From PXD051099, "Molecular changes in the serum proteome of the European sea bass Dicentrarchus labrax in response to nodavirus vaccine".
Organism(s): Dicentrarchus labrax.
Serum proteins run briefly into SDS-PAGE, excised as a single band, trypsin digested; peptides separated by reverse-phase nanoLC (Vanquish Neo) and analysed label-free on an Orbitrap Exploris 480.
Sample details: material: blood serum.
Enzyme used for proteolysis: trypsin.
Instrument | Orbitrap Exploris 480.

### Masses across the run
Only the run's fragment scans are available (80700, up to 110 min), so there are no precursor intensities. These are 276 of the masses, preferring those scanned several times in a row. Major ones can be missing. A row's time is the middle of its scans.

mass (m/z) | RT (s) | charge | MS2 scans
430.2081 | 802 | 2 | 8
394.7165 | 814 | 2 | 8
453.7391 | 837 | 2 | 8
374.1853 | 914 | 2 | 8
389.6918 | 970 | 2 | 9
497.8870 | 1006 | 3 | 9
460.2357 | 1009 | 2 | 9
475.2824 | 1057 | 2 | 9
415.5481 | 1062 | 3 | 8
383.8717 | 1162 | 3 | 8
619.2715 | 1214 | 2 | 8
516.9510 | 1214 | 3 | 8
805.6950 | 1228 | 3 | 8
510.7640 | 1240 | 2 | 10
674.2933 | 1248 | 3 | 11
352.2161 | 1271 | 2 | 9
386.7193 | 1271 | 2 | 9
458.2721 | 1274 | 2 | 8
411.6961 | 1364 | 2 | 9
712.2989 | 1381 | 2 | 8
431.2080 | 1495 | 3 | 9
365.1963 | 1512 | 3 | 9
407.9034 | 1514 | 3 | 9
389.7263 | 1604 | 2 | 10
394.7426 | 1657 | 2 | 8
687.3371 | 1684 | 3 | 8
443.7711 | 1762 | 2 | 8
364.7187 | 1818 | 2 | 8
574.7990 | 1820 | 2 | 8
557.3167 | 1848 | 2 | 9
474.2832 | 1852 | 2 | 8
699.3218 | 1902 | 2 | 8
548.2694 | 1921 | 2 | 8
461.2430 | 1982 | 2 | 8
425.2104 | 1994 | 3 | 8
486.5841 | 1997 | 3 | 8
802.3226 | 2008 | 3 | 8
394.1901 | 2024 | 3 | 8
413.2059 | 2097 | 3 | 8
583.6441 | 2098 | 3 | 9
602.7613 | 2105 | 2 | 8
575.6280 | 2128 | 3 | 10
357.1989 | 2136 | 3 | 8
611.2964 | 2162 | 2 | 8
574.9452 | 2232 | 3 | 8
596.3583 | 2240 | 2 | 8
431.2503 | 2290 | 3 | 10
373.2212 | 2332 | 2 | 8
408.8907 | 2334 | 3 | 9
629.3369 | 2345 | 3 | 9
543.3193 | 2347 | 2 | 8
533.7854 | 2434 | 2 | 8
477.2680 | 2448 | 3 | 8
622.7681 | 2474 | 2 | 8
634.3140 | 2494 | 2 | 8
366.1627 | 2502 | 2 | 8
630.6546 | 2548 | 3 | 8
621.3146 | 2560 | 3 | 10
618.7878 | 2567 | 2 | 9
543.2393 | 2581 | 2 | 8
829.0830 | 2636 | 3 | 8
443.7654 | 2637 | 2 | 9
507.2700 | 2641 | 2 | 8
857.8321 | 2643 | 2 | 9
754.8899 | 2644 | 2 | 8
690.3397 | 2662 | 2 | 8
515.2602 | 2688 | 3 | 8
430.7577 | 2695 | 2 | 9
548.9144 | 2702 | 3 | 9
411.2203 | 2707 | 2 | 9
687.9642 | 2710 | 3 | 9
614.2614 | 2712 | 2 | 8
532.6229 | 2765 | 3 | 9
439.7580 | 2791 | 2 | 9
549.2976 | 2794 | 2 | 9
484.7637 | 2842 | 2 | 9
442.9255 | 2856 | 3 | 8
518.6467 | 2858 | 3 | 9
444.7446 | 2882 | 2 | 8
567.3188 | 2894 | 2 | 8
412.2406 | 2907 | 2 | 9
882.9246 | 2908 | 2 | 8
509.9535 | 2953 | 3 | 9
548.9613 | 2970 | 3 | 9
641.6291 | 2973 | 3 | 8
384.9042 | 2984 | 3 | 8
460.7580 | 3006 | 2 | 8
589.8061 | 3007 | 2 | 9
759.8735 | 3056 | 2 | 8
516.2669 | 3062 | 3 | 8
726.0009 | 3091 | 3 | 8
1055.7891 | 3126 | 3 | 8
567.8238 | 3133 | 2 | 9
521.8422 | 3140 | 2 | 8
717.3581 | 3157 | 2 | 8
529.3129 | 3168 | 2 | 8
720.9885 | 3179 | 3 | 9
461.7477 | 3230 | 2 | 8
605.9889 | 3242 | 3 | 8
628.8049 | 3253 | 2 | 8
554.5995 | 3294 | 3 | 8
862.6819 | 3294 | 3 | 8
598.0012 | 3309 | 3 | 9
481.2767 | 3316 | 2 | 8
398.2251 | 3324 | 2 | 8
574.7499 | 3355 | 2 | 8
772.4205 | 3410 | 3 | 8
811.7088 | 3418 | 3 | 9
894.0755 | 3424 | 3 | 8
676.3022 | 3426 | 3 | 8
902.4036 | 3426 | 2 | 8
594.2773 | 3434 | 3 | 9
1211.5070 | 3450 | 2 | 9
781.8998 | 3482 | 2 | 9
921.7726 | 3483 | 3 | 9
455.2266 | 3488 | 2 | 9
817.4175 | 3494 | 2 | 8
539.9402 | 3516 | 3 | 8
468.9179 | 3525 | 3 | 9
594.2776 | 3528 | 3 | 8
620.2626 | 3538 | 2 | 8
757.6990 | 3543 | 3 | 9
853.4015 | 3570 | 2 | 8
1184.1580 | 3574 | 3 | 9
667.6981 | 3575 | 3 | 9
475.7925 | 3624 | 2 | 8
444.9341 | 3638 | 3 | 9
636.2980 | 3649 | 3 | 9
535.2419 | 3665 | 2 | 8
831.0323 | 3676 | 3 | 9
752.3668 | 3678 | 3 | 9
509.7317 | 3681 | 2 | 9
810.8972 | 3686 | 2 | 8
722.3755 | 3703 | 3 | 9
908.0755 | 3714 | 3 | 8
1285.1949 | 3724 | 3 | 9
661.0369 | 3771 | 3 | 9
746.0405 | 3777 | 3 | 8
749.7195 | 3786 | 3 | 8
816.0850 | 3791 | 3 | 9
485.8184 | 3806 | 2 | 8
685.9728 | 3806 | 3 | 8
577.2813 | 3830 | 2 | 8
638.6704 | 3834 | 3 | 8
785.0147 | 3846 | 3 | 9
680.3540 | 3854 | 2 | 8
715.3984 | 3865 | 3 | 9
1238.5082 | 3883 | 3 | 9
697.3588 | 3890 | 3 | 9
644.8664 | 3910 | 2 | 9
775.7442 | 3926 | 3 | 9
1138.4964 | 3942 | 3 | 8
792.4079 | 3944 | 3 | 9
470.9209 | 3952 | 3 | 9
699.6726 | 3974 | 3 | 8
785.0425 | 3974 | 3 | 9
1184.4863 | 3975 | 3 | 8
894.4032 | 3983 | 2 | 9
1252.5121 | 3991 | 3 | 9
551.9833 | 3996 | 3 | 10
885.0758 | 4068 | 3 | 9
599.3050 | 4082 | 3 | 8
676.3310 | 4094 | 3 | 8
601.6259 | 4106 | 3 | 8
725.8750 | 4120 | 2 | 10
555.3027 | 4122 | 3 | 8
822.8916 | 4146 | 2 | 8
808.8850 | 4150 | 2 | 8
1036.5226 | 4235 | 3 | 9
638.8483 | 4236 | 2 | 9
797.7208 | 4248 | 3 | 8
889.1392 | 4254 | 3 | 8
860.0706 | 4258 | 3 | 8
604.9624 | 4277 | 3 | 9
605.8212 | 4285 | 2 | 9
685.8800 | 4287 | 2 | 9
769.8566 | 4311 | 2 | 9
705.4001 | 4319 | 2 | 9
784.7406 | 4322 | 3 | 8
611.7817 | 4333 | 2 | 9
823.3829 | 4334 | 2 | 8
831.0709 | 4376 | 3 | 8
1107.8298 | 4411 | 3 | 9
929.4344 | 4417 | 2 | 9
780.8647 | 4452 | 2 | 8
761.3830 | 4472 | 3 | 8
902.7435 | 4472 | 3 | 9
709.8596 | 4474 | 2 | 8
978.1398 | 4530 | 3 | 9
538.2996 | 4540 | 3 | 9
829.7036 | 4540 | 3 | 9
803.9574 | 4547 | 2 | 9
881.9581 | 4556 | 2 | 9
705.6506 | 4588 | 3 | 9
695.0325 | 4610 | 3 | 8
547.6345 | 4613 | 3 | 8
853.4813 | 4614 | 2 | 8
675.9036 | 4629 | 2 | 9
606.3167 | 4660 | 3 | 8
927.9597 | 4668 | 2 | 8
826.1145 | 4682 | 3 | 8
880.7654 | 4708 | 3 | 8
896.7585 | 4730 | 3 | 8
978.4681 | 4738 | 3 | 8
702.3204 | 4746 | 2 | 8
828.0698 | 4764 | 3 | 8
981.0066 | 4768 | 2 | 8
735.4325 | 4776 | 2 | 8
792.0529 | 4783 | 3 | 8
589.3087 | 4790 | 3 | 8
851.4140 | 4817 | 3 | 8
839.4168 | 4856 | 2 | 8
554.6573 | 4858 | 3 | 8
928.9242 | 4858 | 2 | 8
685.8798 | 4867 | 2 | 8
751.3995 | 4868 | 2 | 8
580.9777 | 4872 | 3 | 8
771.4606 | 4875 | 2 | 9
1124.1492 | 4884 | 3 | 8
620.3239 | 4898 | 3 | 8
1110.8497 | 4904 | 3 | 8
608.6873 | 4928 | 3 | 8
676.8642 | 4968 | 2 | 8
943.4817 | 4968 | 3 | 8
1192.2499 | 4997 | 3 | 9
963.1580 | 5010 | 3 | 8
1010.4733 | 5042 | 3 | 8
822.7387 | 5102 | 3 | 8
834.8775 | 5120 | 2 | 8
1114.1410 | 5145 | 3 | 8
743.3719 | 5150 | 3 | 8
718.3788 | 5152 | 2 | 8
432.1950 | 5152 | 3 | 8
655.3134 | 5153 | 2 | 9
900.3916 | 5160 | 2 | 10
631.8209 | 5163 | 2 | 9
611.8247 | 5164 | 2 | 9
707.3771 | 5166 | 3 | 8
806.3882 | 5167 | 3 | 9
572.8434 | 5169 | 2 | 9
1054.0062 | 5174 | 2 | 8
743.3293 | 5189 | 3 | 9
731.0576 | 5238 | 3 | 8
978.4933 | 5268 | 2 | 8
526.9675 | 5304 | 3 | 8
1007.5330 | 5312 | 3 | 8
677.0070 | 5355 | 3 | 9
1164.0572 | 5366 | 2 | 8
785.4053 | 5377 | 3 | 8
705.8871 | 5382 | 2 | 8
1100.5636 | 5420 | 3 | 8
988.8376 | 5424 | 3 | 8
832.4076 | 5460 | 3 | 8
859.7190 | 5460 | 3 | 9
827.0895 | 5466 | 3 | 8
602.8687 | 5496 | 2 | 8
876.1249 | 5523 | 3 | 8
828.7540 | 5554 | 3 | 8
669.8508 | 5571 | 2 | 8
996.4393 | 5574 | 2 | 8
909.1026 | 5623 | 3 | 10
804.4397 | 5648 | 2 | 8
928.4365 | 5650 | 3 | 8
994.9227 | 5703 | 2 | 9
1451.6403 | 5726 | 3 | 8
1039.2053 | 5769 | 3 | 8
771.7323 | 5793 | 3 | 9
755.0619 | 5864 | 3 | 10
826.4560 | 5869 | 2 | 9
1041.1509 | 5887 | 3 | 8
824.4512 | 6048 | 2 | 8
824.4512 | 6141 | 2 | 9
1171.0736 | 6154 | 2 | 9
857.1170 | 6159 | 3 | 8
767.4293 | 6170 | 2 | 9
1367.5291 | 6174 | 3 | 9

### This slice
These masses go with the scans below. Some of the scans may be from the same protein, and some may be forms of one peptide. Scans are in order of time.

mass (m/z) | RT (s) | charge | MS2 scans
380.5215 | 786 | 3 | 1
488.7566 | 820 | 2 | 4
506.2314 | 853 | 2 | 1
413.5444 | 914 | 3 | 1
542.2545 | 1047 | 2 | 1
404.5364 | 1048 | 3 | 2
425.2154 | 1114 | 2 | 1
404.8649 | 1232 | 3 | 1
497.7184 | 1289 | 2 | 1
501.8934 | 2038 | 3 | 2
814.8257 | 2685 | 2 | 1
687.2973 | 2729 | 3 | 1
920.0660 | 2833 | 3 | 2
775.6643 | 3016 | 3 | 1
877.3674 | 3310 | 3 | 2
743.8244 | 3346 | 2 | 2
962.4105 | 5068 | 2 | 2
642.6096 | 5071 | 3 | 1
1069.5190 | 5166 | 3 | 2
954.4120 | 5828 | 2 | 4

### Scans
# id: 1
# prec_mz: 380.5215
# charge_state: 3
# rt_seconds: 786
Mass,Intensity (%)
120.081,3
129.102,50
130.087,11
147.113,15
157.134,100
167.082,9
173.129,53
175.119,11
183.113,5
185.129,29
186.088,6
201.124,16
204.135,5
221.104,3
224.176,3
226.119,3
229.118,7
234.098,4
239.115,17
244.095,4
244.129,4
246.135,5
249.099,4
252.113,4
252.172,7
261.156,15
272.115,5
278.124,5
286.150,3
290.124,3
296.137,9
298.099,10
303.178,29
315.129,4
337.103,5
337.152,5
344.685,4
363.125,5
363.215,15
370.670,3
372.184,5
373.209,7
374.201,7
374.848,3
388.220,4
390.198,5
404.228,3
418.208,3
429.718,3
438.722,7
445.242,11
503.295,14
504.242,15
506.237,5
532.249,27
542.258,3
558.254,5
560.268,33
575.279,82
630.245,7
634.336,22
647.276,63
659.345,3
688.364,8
Call: none found

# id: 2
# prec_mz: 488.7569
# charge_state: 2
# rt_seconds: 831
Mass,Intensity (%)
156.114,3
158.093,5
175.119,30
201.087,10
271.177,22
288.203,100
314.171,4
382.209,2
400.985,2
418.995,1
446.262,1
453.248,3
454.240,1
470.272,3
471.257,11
Call: unassigned

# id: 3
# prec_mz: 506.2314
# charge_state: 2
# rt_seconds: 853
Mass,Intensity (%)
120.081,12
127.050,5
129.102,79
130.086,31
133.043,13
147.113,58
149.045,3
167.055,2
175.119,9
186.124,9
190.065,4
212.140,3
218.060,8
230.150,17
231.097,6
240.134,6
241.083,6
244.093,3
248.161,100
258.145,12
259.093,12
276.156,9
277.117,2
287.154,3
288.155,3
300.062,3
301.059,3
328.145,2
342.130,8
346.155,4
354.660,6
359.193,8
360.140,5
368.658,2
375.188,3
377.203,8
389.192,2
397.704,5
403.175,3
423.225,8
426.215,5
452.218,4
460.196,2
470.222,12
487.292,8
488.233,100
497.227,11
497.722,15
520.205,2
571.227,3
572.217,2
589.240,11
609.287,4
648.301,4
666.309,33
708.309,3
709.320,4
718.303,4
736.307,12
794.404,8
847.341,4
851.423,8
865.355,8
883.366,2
Call: C(cam)GKGGEFEK
Estimated probability: 99%
Protein: MACPF domain-containing protein (A0A8C4EN75)
Annotation: 120.081 = immonium F | 129.102 = y1-H2O | 130.086 = y1-NH3 | 133.043 = a1 | 147.113 = y1 | 186.124 = int(GK) | 190.065 = a2 | 218.060 = b2 | 244.093 = int(GGE) | 258.145 = y2-H2O | 276.156 = y2 | 277.117 = int(EF) | 328.145 = b3-H2O | 346.155 = b3 | 360.140 = b7-NH3++ | 368.658 = b7++ | 389.192 = y7-NH3++ | 397.704 = y7++ | 403.175 = b4 | 423.225 = y3 | 426.215 = y8++ | 460.196 = b5 | 497.227 = precursor-H2O++ | 497.722 = precursor-NH3++ | 571.227 = b6-H2O | 572.217 = b6-NH3 | 589.240 = b6 | 609.287 = y5 | 648.301 = y6-H2O | 666.309 = y6 | 708.309 = a7 | 718.303 = b7-H2O | 736.307 = b7 | 794.404 = y7 | 847.341 = b8-H2O | 851.423 = y8 | 865.355 = b8

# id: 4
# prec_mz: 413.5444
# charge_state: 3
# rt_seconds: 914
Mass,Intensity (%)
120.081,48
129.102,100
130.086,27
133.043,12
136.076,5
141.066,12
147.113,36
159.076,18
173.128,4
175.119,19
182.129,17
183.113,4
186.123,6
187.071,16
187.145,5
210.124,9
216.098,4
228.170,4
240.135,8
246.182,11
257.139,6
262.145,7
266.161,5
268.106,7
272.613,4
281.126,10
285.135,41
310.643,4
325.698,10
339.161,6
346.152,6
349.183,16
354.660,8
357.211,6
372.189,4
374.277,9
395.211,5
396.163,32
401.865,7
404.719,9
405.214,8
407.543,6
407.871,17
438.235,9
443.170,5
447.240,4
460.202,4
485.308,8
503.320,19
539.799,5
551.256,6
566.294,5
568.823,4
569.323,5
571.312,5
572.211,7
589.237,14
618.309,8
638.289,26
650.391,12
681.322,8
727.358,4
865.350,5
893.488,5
Relative to scan 3, this peptide measures about 227.16 Da heavier. The peaks in common include scan 3's b3, b5, b6, b8 and y1. Moved by the same mass, divided by the ion's charge: that scan's y2 to 503.320 (y4 here), y3 to 650.391 (y5 here), y8++ to 539.799 (y10++ here).
Call: C(cam)GKGGEFEKVK
Estimated probability: 99%
Protein: MACPF domain-containing protein (A0A8C4EN75)
Annotation: 120.081 = immonium F | 129.102 = y1-H2O | 130.086 = y1-NH3 | 133.043 = a1 | 147.113 = y1 | 228.170 = y2-H2O | 246.182 = y2 | 325.698 = y5++ | 346.152 = b3 | 357.211 = int(EKV) | 372.189 = int(KGGE) | 374.277 = y3 | 405.214 = int(FEK) | 407.543 = precursor-H2O+++ | 407.871 = precursor-NH3+++ | 438.235 = y8-H2O++ | 443.170 = b5-NH3 | 447.240 = y8++ | 460.202 = b5 | 485.308 = y4-H2O | 503.320 = y4 | 539.799 = y10++ | 572.211 = b6-NH3 | 589.237 = b6 | 650.391 = y5 | 865.350 = b8

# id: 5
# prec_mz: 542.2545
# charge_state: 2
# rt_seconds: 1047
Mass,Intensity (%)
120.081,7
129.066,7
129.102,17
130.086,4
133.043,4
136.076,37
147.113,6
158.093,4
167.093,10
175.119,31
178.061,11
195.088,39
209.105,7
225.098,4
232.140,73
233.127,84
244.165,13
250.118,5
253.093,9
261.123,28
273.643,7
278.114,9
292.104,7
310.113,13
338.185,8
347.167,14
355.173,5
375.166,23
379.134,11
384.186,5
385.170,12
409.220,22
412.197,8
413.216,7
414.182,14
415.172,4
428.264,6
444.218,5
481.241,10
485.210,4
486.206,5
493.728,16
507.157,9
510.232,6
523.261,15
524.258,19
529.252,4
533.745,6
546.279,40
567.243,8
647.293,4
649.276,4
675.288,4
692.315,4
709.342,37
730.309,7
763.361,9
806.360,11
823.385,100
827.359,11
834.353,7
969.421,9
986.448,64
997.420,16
Call: PYNYHAYR
Estimated probability: 99%
Protein: MACPF domain-containing protein (A0A8C4EN75)
Annotation: 136.076 = immonium Y | 158.093 = y1-NH3 | 175.119 = y1 | 209.105 = int(HA) | 233.127 = a2 | 250.118 = int(YN-CO) | 261.123 = b2 | 273.643 = y4++ | 278.114 = int(YN) | 338.185 = y2 | 355.173 = y5++ | 375.166 = b3 | 409.220 = y3 | 412.197 = y6++ | 415.172 = int(NYH) | 485.210 = y7-NH3++ | 486.206 = int(NYHA) | 493.728 = y7++ | 529.252 = y4-NH3 | 533.745 = precursor-NH3++ | 546.279 = y4 | 647.293 = a5 | 675.288 = b5 | 692.315 = y5-NH3 | 709.342 = y5 | 806.360 = y6-NH3 | 823.385 = y6 | 969.421 = y7-NH3 | 986.448 = y7

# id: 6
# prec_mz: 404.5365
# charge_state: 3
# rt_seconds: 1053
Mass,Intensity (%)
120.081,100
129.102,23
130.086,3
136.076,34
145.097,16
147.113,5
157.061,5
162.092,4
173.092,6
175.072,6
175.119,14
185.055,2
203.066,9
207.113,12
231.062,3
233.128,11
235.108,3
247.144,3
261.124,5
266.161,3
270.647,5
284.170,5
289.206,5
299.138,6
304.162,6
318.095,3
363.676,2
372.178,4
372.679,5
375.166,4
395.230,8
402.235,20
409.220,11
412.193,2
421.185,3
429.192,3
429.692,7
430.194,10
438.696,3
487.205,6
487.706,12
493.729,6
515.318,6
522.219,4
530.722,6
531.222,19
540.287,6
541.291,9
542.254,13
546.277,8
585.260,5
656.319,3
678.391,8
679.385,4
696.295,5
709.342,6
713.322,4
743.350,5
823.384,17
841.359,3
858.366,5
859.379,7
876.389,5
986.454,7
Compared with scan 5, the neutral mass is about 128.09 Da heavier. Shared peaks include that scan's y1, y3, y4, y5, y6, y6++, y7 and y7++.
Call: KPYNYHAYR
Estimated probability: 99%
Protein: MACPF domain-containing protein (A0A8C4EN75)
Annotation: 136.076 = immonium Y | 175.119 = y1 | 375.166 = int(PYN) | 409.220 = y3 | 412.193 = y6++ | 493.729 = y7++ | 542.254 = y8++ | 546.277 = y4 | 709.342 = y5 | 823.384 = y6 | 986.454 = y7

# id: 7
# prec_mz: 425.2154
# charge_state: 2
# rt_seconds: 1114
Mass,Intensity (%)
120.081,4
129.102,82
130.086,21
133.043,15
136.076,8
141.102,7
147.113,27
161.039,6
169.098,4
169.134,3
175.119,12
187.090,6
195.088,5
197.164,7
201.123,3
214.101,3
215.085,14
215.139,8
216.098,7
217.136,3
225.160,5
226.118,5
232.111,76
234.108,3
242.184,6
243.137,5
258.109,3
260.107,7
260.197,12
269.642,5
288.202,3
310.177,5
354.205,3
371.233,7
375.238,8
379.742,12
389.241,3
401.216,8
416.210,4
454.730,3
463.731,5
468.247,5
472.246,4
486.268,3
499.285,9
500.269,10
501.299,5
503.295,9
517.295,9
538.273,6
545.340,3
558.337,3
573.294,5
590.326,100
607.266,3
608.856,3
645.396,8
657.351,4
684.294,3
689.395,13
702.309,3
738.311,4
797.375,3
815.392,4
Call: C(cam)VSQSLR
Estimated probability: 99%
Protein: MACPF domain-containing protein (A0A8C4EN75)
Annotation: 133.043 = a1 | 175.119 = y1 | 232.111 = a2 | 260.107 = b2 | 288.202 = y2 | 375.238 = y3 | 416.210 = precursor-H2O++ | 486.268 = y4-NH3 | 503.295 = y4 | 573.294 = y5-NH3 | 590.326 = y5 | 689.395 = y6

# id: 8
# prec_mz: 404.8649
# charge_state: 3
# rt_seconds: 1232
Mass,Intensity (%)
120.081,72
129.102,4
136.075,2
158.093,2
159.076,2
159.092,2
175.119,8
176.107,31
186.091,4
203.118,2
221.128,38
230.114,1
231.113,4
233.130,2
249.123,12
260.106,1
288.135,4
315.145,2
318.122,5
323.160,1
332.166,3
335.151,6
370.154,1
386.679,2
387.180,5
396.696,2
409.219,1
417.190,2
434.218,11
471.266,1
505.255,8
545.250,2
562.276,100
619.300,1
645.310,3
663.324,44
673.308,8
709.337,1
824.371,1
Relative to scan 6, the neutral mass is about 0.99 Da heavier. Shared peaks include that scan's y1, y3 and y5. Moved by the same mass: scan 6's y6 to 824.371.
Call: KPYN(deam)YHAYR
Estimated probability: 55%
Protein: MACPF domain-containing protein (A0A8C4EN75), if the peptide is right
Annotation: 136.075 = immonium Y | 158.093 = y1-NH3 | 175.119 = y1 | 409.219 = y3 | 709.337 = y5 | 824.371 = y6

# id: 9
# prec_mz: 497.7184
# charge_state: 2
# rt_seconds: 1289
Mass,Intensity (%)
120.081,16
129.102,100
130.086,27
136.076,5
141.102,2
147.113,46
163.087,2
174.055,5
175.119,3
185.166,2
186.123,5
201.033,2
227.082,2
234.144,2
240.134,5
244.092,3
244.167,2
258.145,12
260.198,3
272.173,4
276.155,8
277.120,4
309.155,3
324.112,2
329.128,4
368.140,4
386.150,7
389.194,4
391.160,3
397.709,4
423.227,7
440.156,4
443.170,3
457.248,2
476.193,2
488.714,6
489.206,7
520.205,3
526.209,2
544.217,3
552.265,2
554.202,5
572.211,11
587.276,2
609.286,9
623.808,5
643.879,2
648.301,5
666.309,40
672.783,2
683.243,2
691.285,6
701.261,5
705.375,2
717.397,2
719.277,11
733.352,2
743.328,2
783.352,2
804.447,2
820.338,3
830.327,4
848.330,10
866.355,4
Compared with scan 3, this peptide measures about 17.03 Da lighter. Recurring here: that scan's y1, y2, y3, y5, y6 and y7++. Moved by the same mass: scan 3's b2 to 201.033, b3 to 329.128, b4 to 386.150, b5 to 443.170, b6 to 572.211.
Call: C(pyrocam)GKGGEFEK
Estimated probability: 75%
Protein: MACPF domain-containing protein (A0A8C4EN75), if the peptide is right
Annotation: 120.081 = immonium F | 129.102 = y1-H2O | 130.086 = y1-NH3 | 147.113 = y1 | 186.123 = int(GK) | 201.033 = b2 | 244.092 = int(GGE) | 258.145 = y2-H2O | 276.155 = y2 | 277.120 = int(EF) | 329.128 = b3 | 368.140 = b4-H2O | 386.150 = b4 | 389.194 = y7-NH3++ | 391.160 = int(GGEF) | 397.709 = y7++ | 423.227 = y3 | 443.170 = b5 | 488.714 = precursor-H2O++ | 489.206 = precursor-NH3++ | 544.217 = a6 | 552.265 = y4 | 554.202 = b6-H2O | 572.211 = b6 | 609.286 = y5 | 648.301 = y6-H2O | 666.309 = y6 | 691.285 = a7 | 701.261 = b7-H2O | 719.277 = b7 | 830.327 = b8-H2O | 848.330 = b8

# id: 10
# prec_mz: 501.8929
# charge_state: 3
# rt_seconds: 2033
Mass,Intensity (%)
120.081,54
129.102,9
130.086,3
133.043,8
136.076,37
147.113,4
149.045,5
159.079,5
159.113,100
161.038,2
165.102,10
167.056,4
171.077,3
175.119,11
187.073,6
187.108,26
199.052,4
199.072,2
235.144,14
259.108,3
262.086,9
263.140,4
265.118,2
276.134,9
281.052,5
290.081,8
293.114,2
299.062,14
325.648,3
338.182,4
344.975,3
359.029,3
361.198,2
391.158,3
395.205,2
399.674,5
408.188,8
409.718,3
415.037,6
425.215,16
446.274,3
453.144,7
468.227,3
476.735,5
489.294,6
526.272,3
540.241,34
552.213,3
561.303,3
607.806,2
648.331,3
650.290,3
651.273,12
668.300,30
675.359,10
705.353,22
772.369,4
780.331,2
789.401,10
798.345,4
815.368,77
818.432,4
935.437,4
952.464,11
Call: C(cam)EYVYNGEWRK
Estimated probability: 99%
Protein: MACPF domain-containing protein (A0A8C4EN75)
Annotation: 129.102 = y1-H2O | 130.086 = y1-NH3 | 133.043 = a1 | 136.076 = immonium Y | 147.113 = y1 | 262.086 = a2 | 290.081 = b2 | 338.182 = y5++ | 395.205 = y6++ | 453.144 = b3 | 468.227 = y7-NH3++ | 476.735 = y7++ | 489.294 = y3 | 526.272 = y8++ | 552.213 = b4 | 607.806 = y9++ | 675.359 = y5 | 772.369 = y6-NH3 | 789.401 = y6 | 935.437 = y7-NH3 | 952.464 = y7
Probable co-eluting peptide: SVFQDSYR [z=2] - 175.119 = y1 | 187.108 = b2 | 425.215 = y3 | 540.241 = y4 | 668.300 = y5 | 815.368 = y6

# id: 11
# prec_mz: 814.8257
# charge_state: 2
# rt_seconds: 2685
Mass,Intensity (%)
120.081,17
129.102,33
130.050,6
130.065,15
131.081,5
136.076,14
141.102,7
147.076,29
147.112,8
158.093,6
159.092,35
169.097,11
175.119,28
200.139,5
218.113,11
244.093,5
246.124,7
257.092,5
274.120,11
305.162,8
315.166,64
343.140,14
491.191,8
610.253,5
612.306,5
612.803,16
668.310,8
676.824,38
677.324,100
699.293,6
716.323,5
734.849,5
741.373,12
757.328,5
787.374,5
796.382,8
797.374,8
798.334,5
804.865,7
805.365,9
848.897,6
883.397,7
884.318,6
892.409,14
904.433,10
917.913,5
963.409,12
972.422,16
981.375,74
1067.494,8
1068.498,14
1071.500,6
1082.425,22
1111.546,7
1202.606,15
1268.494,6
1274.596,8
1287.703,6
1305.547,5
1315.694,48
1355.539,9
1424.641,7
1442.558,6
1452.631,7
Call: WSSWTPC(cam)NSC(cam)TDK
Estimated probability: 99%
Protein: MACPF domain-containing protein (A0A8C4EN75)
Annotation: 129.102 = y1-H2O | 147.112 = y1 | 159.092 = immonium W | 246.124 = a2 | 274.120 = b2 | 343.140 = b3-H2O | 491.191 = y8++ | 610.253 = y5 | 884.318 = y7 | 981.375 = y8 | 1082.425 = y9 | 1268.494 = y10 | 1355.539 = y11 | 1442.558 = y12

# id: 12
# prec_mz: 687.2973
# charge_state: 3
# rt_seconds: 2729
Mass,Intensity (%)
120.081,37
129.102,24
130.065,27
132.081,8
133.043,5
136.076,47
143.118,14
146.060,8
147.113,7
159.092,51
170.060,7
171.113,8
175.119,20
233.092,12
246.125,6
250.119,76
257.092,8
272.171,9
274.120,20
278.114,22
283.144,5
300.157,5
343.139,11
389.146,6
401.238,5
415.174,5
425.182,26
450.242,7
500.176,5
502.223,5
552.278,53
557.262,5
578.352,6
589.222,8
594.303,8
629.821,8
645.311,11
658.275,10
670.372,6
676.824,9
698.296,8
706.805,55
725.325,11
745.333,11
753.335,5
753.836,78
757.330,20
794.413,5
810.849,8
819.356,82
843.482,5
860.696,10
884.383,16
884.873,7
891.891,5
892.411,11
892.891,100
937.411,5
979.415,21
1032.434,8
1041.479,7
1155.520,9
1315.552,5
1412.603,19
Relative to scan 11, this peptide measures about 431.23 Da heavier. The peaks in common include that scan's b2. Shifted by that mass, divided by the ion's charge: that scan's y5 to 1041.479 (y8 here), y7 to 1315.552 (y10 here), y8 to 1412.603 (y11 here), y8++ to 706.805 (y11++ here).
Call: WSSWTPC(cam)NSC(cam)TDKQFR
Estimated probability: 99%
Protein: MACPF domain-containing protein (A0A8C4EN75)
Annotation: 120.081 = immonium F | 133.043 = immonium C(cam) | 159.092 = immonium W | 175.119 = y1 | 246.125 = a2 | 274.120 = b2 | 343.139 = b3-H2O | 450.242 = y3 | 658.275 = y10++ | 698.296 = y11-NH3++ | 706.805 = y11++ | 745.333 = b6 | 757.330 = y12++ | 794.413 = y6 | 884.873 = y14-H2O++ | 937.411 = y15++ | 1041.479 = y8 | 1155.520 = y9 | 1315.552 = y10 | 1412.603 = y11

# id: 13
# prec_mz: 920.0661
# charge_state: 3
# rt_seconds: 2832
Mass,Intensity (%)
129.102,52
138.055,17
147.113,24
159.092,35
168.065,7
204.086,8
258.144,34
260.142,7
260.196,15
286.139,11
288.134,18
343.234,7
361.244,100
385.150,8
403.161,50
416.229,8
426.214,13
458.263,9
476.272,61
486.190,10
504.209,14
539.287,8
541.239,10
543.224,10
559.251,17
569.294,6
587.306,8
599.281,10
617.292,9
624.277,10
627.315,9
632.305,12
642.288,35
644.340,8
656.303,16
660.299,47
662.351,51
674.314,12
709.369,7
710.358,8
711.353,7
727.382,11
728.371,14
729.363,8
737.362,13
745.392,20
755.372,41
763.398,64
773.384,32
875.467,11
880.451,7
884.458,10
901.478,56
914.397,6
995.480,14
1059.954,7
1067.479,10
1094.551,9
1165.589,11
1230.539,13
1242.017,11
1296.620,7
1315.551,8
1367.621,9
Call: KFSYDSFC(cam)ENLHYNEDEKNYR
Estimated probability: 90%
Protein: MACPF domain-containing protein (A0A8C4EN75)
Annotation: 709.369 = y5 | 914.397 = precursor-NH3+++ | 1067.479 = y8 | 1230.539 = y9 | 1242.017 = y19++ | 1315.551 = y20++

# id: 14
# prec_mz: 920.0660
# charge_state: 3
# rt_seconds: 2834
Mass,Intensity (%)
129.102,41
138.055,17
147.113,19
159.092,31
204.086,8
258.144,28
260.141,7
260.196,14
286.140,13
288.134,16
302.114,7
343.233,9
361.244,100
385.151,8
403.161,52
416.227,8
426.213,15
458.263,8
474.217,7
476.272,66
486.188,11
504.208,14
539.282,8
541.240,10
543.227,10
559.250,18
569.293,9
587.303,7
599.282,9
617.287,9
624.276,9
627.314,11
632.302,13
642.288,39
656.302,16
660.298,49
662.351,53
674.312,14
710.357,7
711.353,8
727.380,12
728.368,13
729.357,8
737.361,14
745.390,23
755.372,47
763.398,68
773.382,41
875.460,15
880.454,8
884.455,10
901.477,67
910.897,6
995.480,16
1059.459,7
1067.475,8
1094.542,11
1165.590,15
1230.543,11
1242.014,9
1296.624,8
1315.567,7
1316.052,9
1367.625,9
The same precursor as scan 13 and at about the same time. Recurring here: that scan's y8, y9, y19++ and y20++.
Call: KFSYDSFC(cam)ENLHYNEDEKNYR
Estimated probability: 90%
Protein: MACPF domain-containing protein (A0A8C4EN75)
Annotation: 624.276 = b5-NH3 | 1059.459 = y16++ | 1067.475 = y8 | 1230.543 = y9 | 1242.014 = y19++ | 1315.567 = y20++ | 1367.625 = y10

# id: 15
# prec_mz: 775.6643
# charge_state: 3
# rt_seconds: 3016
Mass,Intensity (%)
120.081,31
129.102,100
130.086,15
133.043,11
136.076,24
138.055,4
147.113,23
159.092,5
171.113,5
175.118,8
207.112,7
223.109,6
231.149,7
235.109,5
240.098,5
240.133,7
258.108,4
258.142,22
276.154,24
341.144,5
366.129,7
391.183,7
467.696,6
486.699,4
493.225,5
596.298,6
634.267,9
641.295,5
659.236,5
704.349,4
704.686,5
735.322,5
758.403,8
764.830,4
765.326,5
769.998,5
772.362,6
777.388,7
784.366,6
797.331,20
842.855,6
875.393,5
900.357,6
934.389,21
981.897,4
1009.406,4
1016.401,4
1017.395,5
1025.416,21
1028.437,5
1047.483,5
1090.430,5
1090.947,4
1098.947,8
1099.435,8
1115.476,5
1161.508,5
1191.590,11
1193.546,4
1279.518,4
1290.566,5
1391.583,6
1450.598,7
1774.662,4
Relative to scan 14, this peptide measures about 433.21 Da lighter. Shifted by that mass, divided by the ion's charge: scan 14's y8 to 634.267 (y5 here), y9 to 797.331 (y6 here), y16++ to 842.855 (y13++ here), y20++ to 1098.947 (y17++ here).
Call: KFSYDSFC(cam)ENLHYNEDEK
Estimated probability: 99%
Protein: MACPF domain-containing protein (A0A8C4EN75)
Annotation: 120.081 = immonium F | 129.102 = y1-H2O | 130.086 = y1-NH3 | 133.043 = immonium C(cam) | 136.076 = immonium Y | 147.113 = y1 | 207.112 = int(FS-CO) | 235.109 = int(FS) | 258.142 = y2-H2O | 276.154 = y2 | 366.129 = int(SYD) | 391.183 = y3 | 467.696 = y7++ | 634.267 = y5 | 641.295 = b5 | 764.830 = b12++ | 765.326 = b12++ 13C | 769.998 = precursor-NH3+++ | 797.331 = y6 | 842.855 = y13++ | 875.393 = b7 | 900.357 = y14++ | 934.389 = y7 | 981.897 = y15++ | 1016.401 = b16-H2O++ | 1017.395 = b8-H2O | 1025.416 = b16++ | 1047.483 = y8 | 1090.430 = y17-NH3++ | 1098.947 = y17++ | 1161.508 = y9 | 1290.566 = y10 | 1391.583 = b11 | 1450.598 = y11

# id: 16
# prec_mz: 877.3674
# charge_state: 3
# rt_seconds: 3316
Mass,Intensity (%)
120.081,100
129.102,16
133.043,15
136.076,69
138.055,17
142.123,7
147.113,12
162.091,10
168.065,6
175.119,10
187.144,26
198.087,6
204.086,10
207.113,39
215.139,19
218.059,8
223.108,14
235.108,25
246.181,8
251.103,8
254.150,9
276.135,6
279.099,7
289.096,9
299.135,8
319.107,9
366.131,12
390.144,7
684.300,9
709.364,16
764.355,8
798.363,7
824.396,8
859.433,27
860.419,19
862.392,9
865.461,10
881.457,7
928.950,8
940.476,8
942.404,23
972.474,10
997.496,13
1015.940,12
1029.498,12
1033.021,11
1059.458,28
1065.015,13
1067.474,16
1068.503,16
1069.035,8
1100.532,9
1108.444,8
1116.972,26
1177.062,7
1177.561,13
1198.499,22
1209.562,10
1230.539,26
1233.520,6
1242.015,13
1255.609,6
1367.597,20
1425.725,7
Relative to scan 14, this peptide measures about 128.10 Da lighter. The peaks in common include scan 14's y8, y9, y10, y16++ and y19++.
Call: FSYDSFC(cam)ENLHYNEDEKNYR
Estimated probability: 99%
Protein: MACPF domain-containing protein (A0A8C4EN75)
Annotation: 120.081 = immonium F | 133.043 = immonium C(cam) | 136.076 = immonium Y | 175.119 = y1 | 207.113 = a2 | 223.108 = int(SY-CO) | 235.108 = b2 | 251.103 = int(SY) | 279.099 = int(YD) | 366.131 = int(SYD) | 684.300 = y10++ | 709.364 = y5 | 824.396 = y6 | 862.392 = y13++ | 942.404 = y14++ | 1015.940 = y15++ | 1059.458 = y16++ | 1067.474 = y8 | 1108.444 = y17-NH3++ | 1116.972 = y17++ | 1198.499 = y18++ | 1230.539 = y9 | 1242.015 = y19++ | 1367.597 = y10

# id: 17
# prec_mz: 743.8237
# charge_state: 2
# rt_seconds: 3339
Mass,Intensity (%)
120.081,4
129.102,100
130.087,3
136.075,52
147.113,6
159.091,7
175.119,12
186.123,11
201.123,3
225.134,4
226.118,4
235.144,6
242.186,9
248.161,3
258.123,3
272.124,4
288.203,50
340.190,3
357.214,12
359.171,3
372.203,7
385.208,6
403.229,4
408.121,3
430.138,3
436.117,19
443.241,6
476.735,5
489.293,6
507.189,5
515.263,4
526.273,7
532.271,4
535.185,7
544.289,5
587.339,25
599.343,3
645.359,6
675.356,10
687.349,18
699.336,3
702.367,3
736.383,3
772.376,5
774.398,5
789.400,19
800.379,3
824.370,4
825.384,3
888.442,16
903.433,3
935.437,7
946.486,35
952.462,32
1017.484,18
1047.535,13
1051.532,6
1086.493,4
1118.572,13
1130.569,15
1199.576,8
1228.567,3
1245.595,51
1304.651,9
Against scan 10, this peptide measures about 17.02 Da lighter. The peaks in common include scan 10's y1, y3, y5, y6, y7, y7++ and y8++. Shifted by that mass: that scan's b3 to 436.117, b4 to 535.185.
Call: C(pyrocam)EYVYNGEWRK
Estimated probability: 70%
Protein: MACPF domain-containing protein (A0A8C4EN75), if the peptide is right
Annotation: 129.102 = y1-H2O | 130.087 = y1-NH3 | 136.075 = immonium Y | 147.113 = y1 | 159.091 = immonium W | 408.121 = a3 | 436.117 = b3 | 476.735 = y7++ | 489.293 = y3 | 507.189 = a4 | 526.273 = y8++ | 535.185 = b4 | 675.356 = y5 | 772.376 = y6-NH3 | 789.400 = y6 | 935.437 = y7-NH3 | 952.462 = y7 | 1051.532 = y8

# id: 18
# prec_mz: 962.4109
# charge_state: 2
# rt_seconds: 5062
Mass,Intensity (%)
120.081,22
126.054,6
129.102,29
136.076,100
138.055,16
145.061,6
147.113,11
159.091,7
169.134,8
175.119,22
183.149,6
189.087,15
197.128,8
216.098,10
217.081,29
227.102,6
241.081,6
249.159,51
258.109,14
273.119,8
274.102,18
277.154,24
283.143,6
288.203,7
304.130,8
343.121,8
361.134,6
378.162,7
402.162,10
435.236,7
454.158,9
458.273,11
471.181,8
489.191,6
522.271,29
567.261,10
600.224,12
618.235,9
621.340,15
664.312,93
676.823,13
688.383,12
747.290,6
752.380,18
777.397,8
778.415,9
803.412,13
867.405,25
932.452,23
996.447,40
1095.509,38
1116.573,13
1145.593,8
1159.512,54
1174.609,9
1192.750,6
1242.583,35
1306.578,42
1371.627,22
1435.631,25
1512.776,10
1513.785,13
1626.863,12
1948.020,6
Call: SEGSQEFYEDMVSM(ox)LR
Estimated probability: 99%
Protein: MACPF domain-containing protein (A0A8C4EN75)
Annotation: 120.081 = immonium F | 136.076 = immonium Y | 145.061 = int(GS) | 175.119 = y1 | 189.087 = a2 | 216.098 = int(SQ) | 217.081 = b2 | 258.109 = int(QE) | 273.119 = int(GSQ) | 274.102 = b3 | 288.203 = y2 | 343.121 = b4-H2O | 361.134 = b4 | 402.162 = int(EGSQ) | 435.236 = y3 | 458.273 = y4-CH4SO | 471.181 = b5-H2O | 489.191 = b5 | 522.271 = y4 | 600.224 = b6-H2O | 618.235 = b6 | 621.340 = y5 | 688.383 = y6-CH4SO | 747.290 = b7-H2O | 752.380 = y6 | 803.412 = y7-CH4SO | 867.405 = y7 | 932.452 = y8-CH4SO | 996.447 = y8 | 1095.509 = y9-CH4SO | 1159.512 = y9 | 1242.583 = y10-CH4SO | 1306.578 = y10 | 1371.627 = y11-CH4SO | 1435.631 = y11

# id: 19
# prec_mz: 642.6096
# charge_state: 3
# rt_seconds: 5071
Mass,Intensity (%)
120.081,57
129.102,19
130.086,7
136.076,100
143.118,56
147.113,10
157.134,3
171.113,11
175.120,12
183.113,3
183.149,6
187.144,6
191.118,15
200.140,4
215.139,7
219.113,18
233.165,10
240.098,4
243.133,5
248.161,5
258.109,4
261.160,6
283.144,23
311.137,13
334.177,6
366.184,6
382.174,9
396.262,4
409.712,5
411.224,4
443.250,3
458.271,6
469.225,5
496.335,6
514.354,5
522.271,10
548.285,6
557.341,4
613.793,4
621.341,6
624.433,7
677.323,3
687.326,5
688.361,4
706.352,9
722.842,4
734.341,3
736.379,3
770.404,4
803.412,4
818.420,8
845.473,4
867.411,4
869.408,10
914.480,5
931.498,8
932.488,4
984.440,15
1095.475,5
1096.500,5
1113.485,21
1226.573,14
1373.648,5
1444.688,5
Call: SEGSQEFYEDMVSM(ox)LR at M+2
Estimated probability: 35%
Protein: MACPF domain-containing protein (A0A8C4EN75), if the peptide is right
Annotation: 120.081 = immonium F | 136.076 = immonium Y | 175.120 = y1 | 458.271 = y4-CH4SO | 522.271 = y4 | 557.341 = y5-CH4SO | 621.341 = y5 | 803.412 = y7-CH4SO | 867.411 = y7

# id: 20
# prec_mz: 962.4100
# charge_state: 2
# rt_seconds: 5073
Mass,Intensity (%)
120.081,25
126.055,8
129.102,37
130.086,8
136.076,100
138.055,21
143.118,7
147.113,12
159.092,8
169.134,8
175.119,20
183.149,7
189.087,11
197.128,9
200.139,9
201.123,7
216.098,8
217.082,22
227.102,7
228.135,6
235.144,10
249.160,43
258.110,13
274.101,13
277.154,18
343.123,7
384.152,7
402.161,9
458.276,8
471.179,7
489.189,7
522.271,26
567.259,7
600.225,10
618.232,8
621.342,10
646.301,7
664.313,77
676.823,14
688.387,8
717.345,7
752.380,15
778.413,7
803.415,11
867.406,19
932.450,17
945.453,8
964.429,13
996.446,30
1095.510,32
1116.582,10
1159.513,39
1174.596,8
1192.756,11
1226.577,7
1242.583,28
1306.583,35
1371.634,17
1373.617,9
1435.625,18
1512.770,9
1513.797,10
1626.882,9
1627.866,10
The same precursor as scan 18 and at about the same time. Recurring here: that scan's y4, y5, y6, y7, y8, y9, y10 and y11.
Call: SEGSQEFYEDMVSM(ox)LR
Estimated probability: 99%
Protein: MACPF domain-containing protein (A0A8C4EN75)
Annotation: 120.081 = immonium F | 136.076 = immonium Y | 175.119 = y1 | 189.087 = a2 | 216.098 = int(SQ) | 217.082 = b2 | 258.110 = int(QE) | 274.101 = b3 | 343.123 = b4-H2O | 402.161 = int(EGSQ) | 458.276 = y4-CH4SO | 471.179 = b5-H2O | 522.271 = y4 | 600.225 = b6-H2O | 618.232 = b6 | 621.342 = y5 | 752.380 = y6 | 867.406 = y7 | 932.450 = y8-CH4SO | 996.446 = y8 | 1095.510 = y9-CH4SO | 1159.513 = y9 | 1242.583 = y10-CH4SO | 1306.583 = y10 | 1371.634 = y11-CH4SO | 1435.625 = y11

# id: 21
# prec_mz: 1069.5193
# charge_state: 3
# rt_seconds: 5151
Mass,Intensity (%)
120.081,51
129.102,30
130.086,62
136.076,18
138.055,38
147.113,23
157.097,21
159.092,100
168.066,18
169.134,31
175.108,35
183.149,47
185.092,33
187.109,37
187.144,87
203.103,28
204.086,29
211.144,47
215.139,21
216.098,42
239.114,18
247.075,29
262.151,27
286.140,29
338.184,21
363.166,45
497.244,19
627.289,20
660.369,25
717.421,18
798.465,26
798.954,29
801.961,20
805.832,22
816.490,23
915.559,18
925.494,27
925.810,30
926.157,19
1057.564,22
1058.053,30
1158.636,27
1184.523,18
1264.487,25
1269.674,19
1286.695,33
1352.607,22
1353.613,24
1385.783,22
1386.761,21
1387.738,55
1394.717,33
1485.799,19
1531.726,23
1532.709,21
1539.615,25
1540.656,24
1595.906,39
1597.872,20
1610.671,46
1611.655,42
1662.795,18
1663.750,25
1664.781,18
Call: no peptide assigned
Part of the spectrum fits: TSSEAFHSC(cam)EQFQAPLVQNEVVQTLEVK [z=3] - 147.113 = y1 | 1158.636 = y10 | 1264.487 = b11 | 1286.695 = y11 | 1539.615 = b13 | 1595.906 = y14

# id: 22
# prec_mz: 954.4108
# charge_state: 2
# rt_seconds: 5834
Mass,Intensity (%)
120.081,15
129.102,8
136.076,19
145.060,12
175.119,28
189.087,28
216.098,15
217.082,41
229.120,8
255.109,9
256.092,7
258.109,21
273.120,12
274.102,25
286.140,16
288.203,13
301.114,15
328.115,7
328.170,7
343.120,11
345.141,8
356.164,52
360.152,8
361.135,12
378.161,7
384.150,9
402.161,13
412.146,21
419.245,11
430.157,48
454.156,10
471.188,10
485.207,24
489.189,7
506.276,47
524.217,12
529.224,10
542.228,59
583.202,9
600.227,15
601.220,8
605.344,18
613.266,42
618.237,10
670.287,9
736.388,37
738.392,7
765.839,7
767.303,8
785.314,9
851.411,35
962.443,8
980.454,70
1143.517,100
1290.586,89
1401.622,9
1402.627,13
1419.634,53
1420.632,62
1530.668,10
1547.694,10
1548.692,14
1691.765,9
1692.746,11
Compared with scan 20, the neutral mass is about 16.00 Da lighter. The peaks in common include scan 20's b2, b3, b6 and y1. Moved by the same mass: that scan's y4 to 506.276, y5 to 605.344, y6 to 736.388, y7 to 851.411, y8 to 980.454.
Call: SEGSQEFYEDMVSMLR
Estimated probability: 99%
Protein: MACPF domain-containing protein (A0A8C4EN75)
Annotation: 120.081 = immonium F | 136.076 = immonium Y | 145.060 = int(GS) | 175.119 = y1 | 189.087 = a2 | 216.098 = int(SQ) | 217.082 = b2 | 255.109 = int(GSQ-H2O) | 256.092 = b3-H2O | 258.109 = int(QE) | 273.120 = int(GSQ) | 274.102 = b3 | 288.203 = y2 | 345.141 = int(SQE) | 361.135 = b4 | 402.161 = int(EGSQ) | 419.245 = y3 | 471.188 = b5-H2O | 506.276 = y4 | 600.227 = b6-H2O | 605.344 = y5 | 618.237 = b6 | 736.388 = y6 | 765.839 = y12-NH3++ | 851.411 = y7 | 962.443 = y8-H2O | 980.454 = y8 | 1143.517 = y9 | 1290.586 = y10 | 1401.622 = y11-H2O | 1402.627 = y11-H2O 13C | 1419.634 = y11 | 1420.632 = y11 13C | 1530.668 = y12-NH3 | 1547.694 = y12 | 1548.692 = y12 13C

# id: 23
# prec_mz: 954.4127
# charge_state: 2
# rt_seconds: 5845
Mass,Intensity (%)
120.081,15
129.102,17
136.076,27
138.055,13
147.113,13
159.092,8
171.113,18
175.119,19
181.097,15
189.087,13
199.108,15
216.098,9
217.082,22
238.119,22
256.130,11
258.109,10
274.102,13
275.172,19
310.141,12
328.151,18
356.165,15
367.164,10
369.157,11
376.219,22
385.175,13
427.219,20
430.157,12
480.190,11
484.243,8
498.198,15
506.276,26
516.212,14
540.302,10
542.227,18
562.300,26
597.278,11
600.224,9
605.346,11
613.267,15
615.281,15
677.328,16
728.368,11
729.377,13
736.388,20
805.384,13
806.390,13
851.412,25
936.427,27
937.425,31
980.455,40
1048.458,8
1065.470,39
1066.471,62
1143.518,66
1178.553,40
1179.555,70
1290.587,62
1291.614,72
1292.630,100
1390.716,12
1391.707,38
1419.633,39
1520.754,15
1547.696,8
The same precursor as scan 22 and at about the same time. Shared peaks include that scan's y5, y6, y7, y8, y9, y10, y11 and y12.
Call: SEGSQEFYEDMVSMLR
Estimated probability: 99%
Protein: MACPF domain-containing protein (A0A8C4EN75)
Annotation: 120.081 = immonium F | 136.076 = immonium Y | 175.119 = y1 | 189.087 = a2 | 217.082 = b2 | 274.102 = b3 | 506.276 = y4 | 600.224 = b6-H2O | 605.346 = y5 | 736.388 = y6 | 851.412 = y7 | 980.455 = y8 | 1143.518 = y9 | 1290.587 = y10 | 1419.633 = y11 | 1547.696 = y12

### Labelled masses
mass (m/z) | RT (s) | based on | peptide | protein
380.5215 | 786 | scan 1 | unlabelled | -
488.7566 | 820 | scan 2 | unlabelled | -
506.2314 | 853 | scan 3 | C(cam)GKGGEFEK | MACPF domain-containing protein (A0A8C4EN75)
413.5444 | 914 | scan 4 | C(cam)GKGGEFEKVK | MACPF domain-containing protein (A0A8C4EN75)
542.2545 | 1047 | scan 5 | PYNYHAYR | MACPF domain-containing protein (A0A8C4EN75)
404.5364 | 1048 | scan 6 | KPYNYHAYR | MACPF domain-containing protein (A0A8C4EN75)
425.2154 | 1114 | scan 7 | C(cam)VSQSLR | MACPF domain-containing protein (A0A8C4EN75)
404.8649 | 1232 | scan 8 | KPYN(deam)YHAYR (uncertain) | MACPF domain-containing protein (A0A8C4EN75), if the peptide is right
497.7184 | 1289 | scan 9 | C(pyrocam)GKGGEFEK (uncertain) | MACPF domain-containing protein (A0A8C4EN75), if the peptide is right
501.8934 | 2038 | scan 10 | C(cam)EYVYNGEWRK | MACPF domain-containing protein (A0A8C4EN75)
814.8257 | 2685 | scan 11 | WSSWTPC(cam)NSC(cam)TDK | MACPF domain-containing protein (A0A8C4EN75)
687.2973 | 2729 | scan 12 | WSSWTPC(cam)NSC(cam)TDKQFR | MACPF domain-containing protein (A0A8C4EN75)
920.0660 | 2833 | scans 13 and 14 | KFSYDSFC(cam)ENLHYNEDEKNYR | MACPF domain-containing protein (A0A8C4EN75)
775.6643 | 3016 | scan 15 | KFSYDSFC(cam)ENLHYNEDEK | MACPF domain-containing protein (A0A8C4EN75)
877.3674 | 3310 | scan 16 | FSYDSFC(cam)ENLHYNEDEKNYR | MACPF domain-containing protein (A0A8C4EN75)
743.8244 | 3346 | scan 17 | C(pyrocam)EYVYNGEWRK (uncertain) | MACPF domain-containing protein (A0A8C4EN75), if the peptide is right
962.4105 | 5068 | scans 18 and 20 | SEGSQEFYEDMVSM(ox)LR | MACPF domain-containing protein (A0A8C4EN75)
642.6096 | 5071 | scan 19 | SEGSQEFYEDMVSM(ox)LR at M+2 (only a guess) | MACPF domain-containing protein (A0A8C4EN75), if the peptide is right
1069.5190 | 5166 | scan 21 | unlabelled | -
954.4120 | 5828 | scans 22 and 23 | SEGSQEFYEDMVSMLR | MACPF domain-containing protein (A0A8C4EN75)

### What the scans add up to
- Scans 3, 4, 5, 6, 7, 10, 11, 12, 13, 14, 15, 16, 18, 20, 22 and 23: 12 peptides of MACPF domain-containing protein (A0A8C4EN75). These scans cover residues 6-21, 71-77, 140-179, 186-201 and 358-368 of its 544 residues. Scans 8, 9, 17 and 19 may belong here too.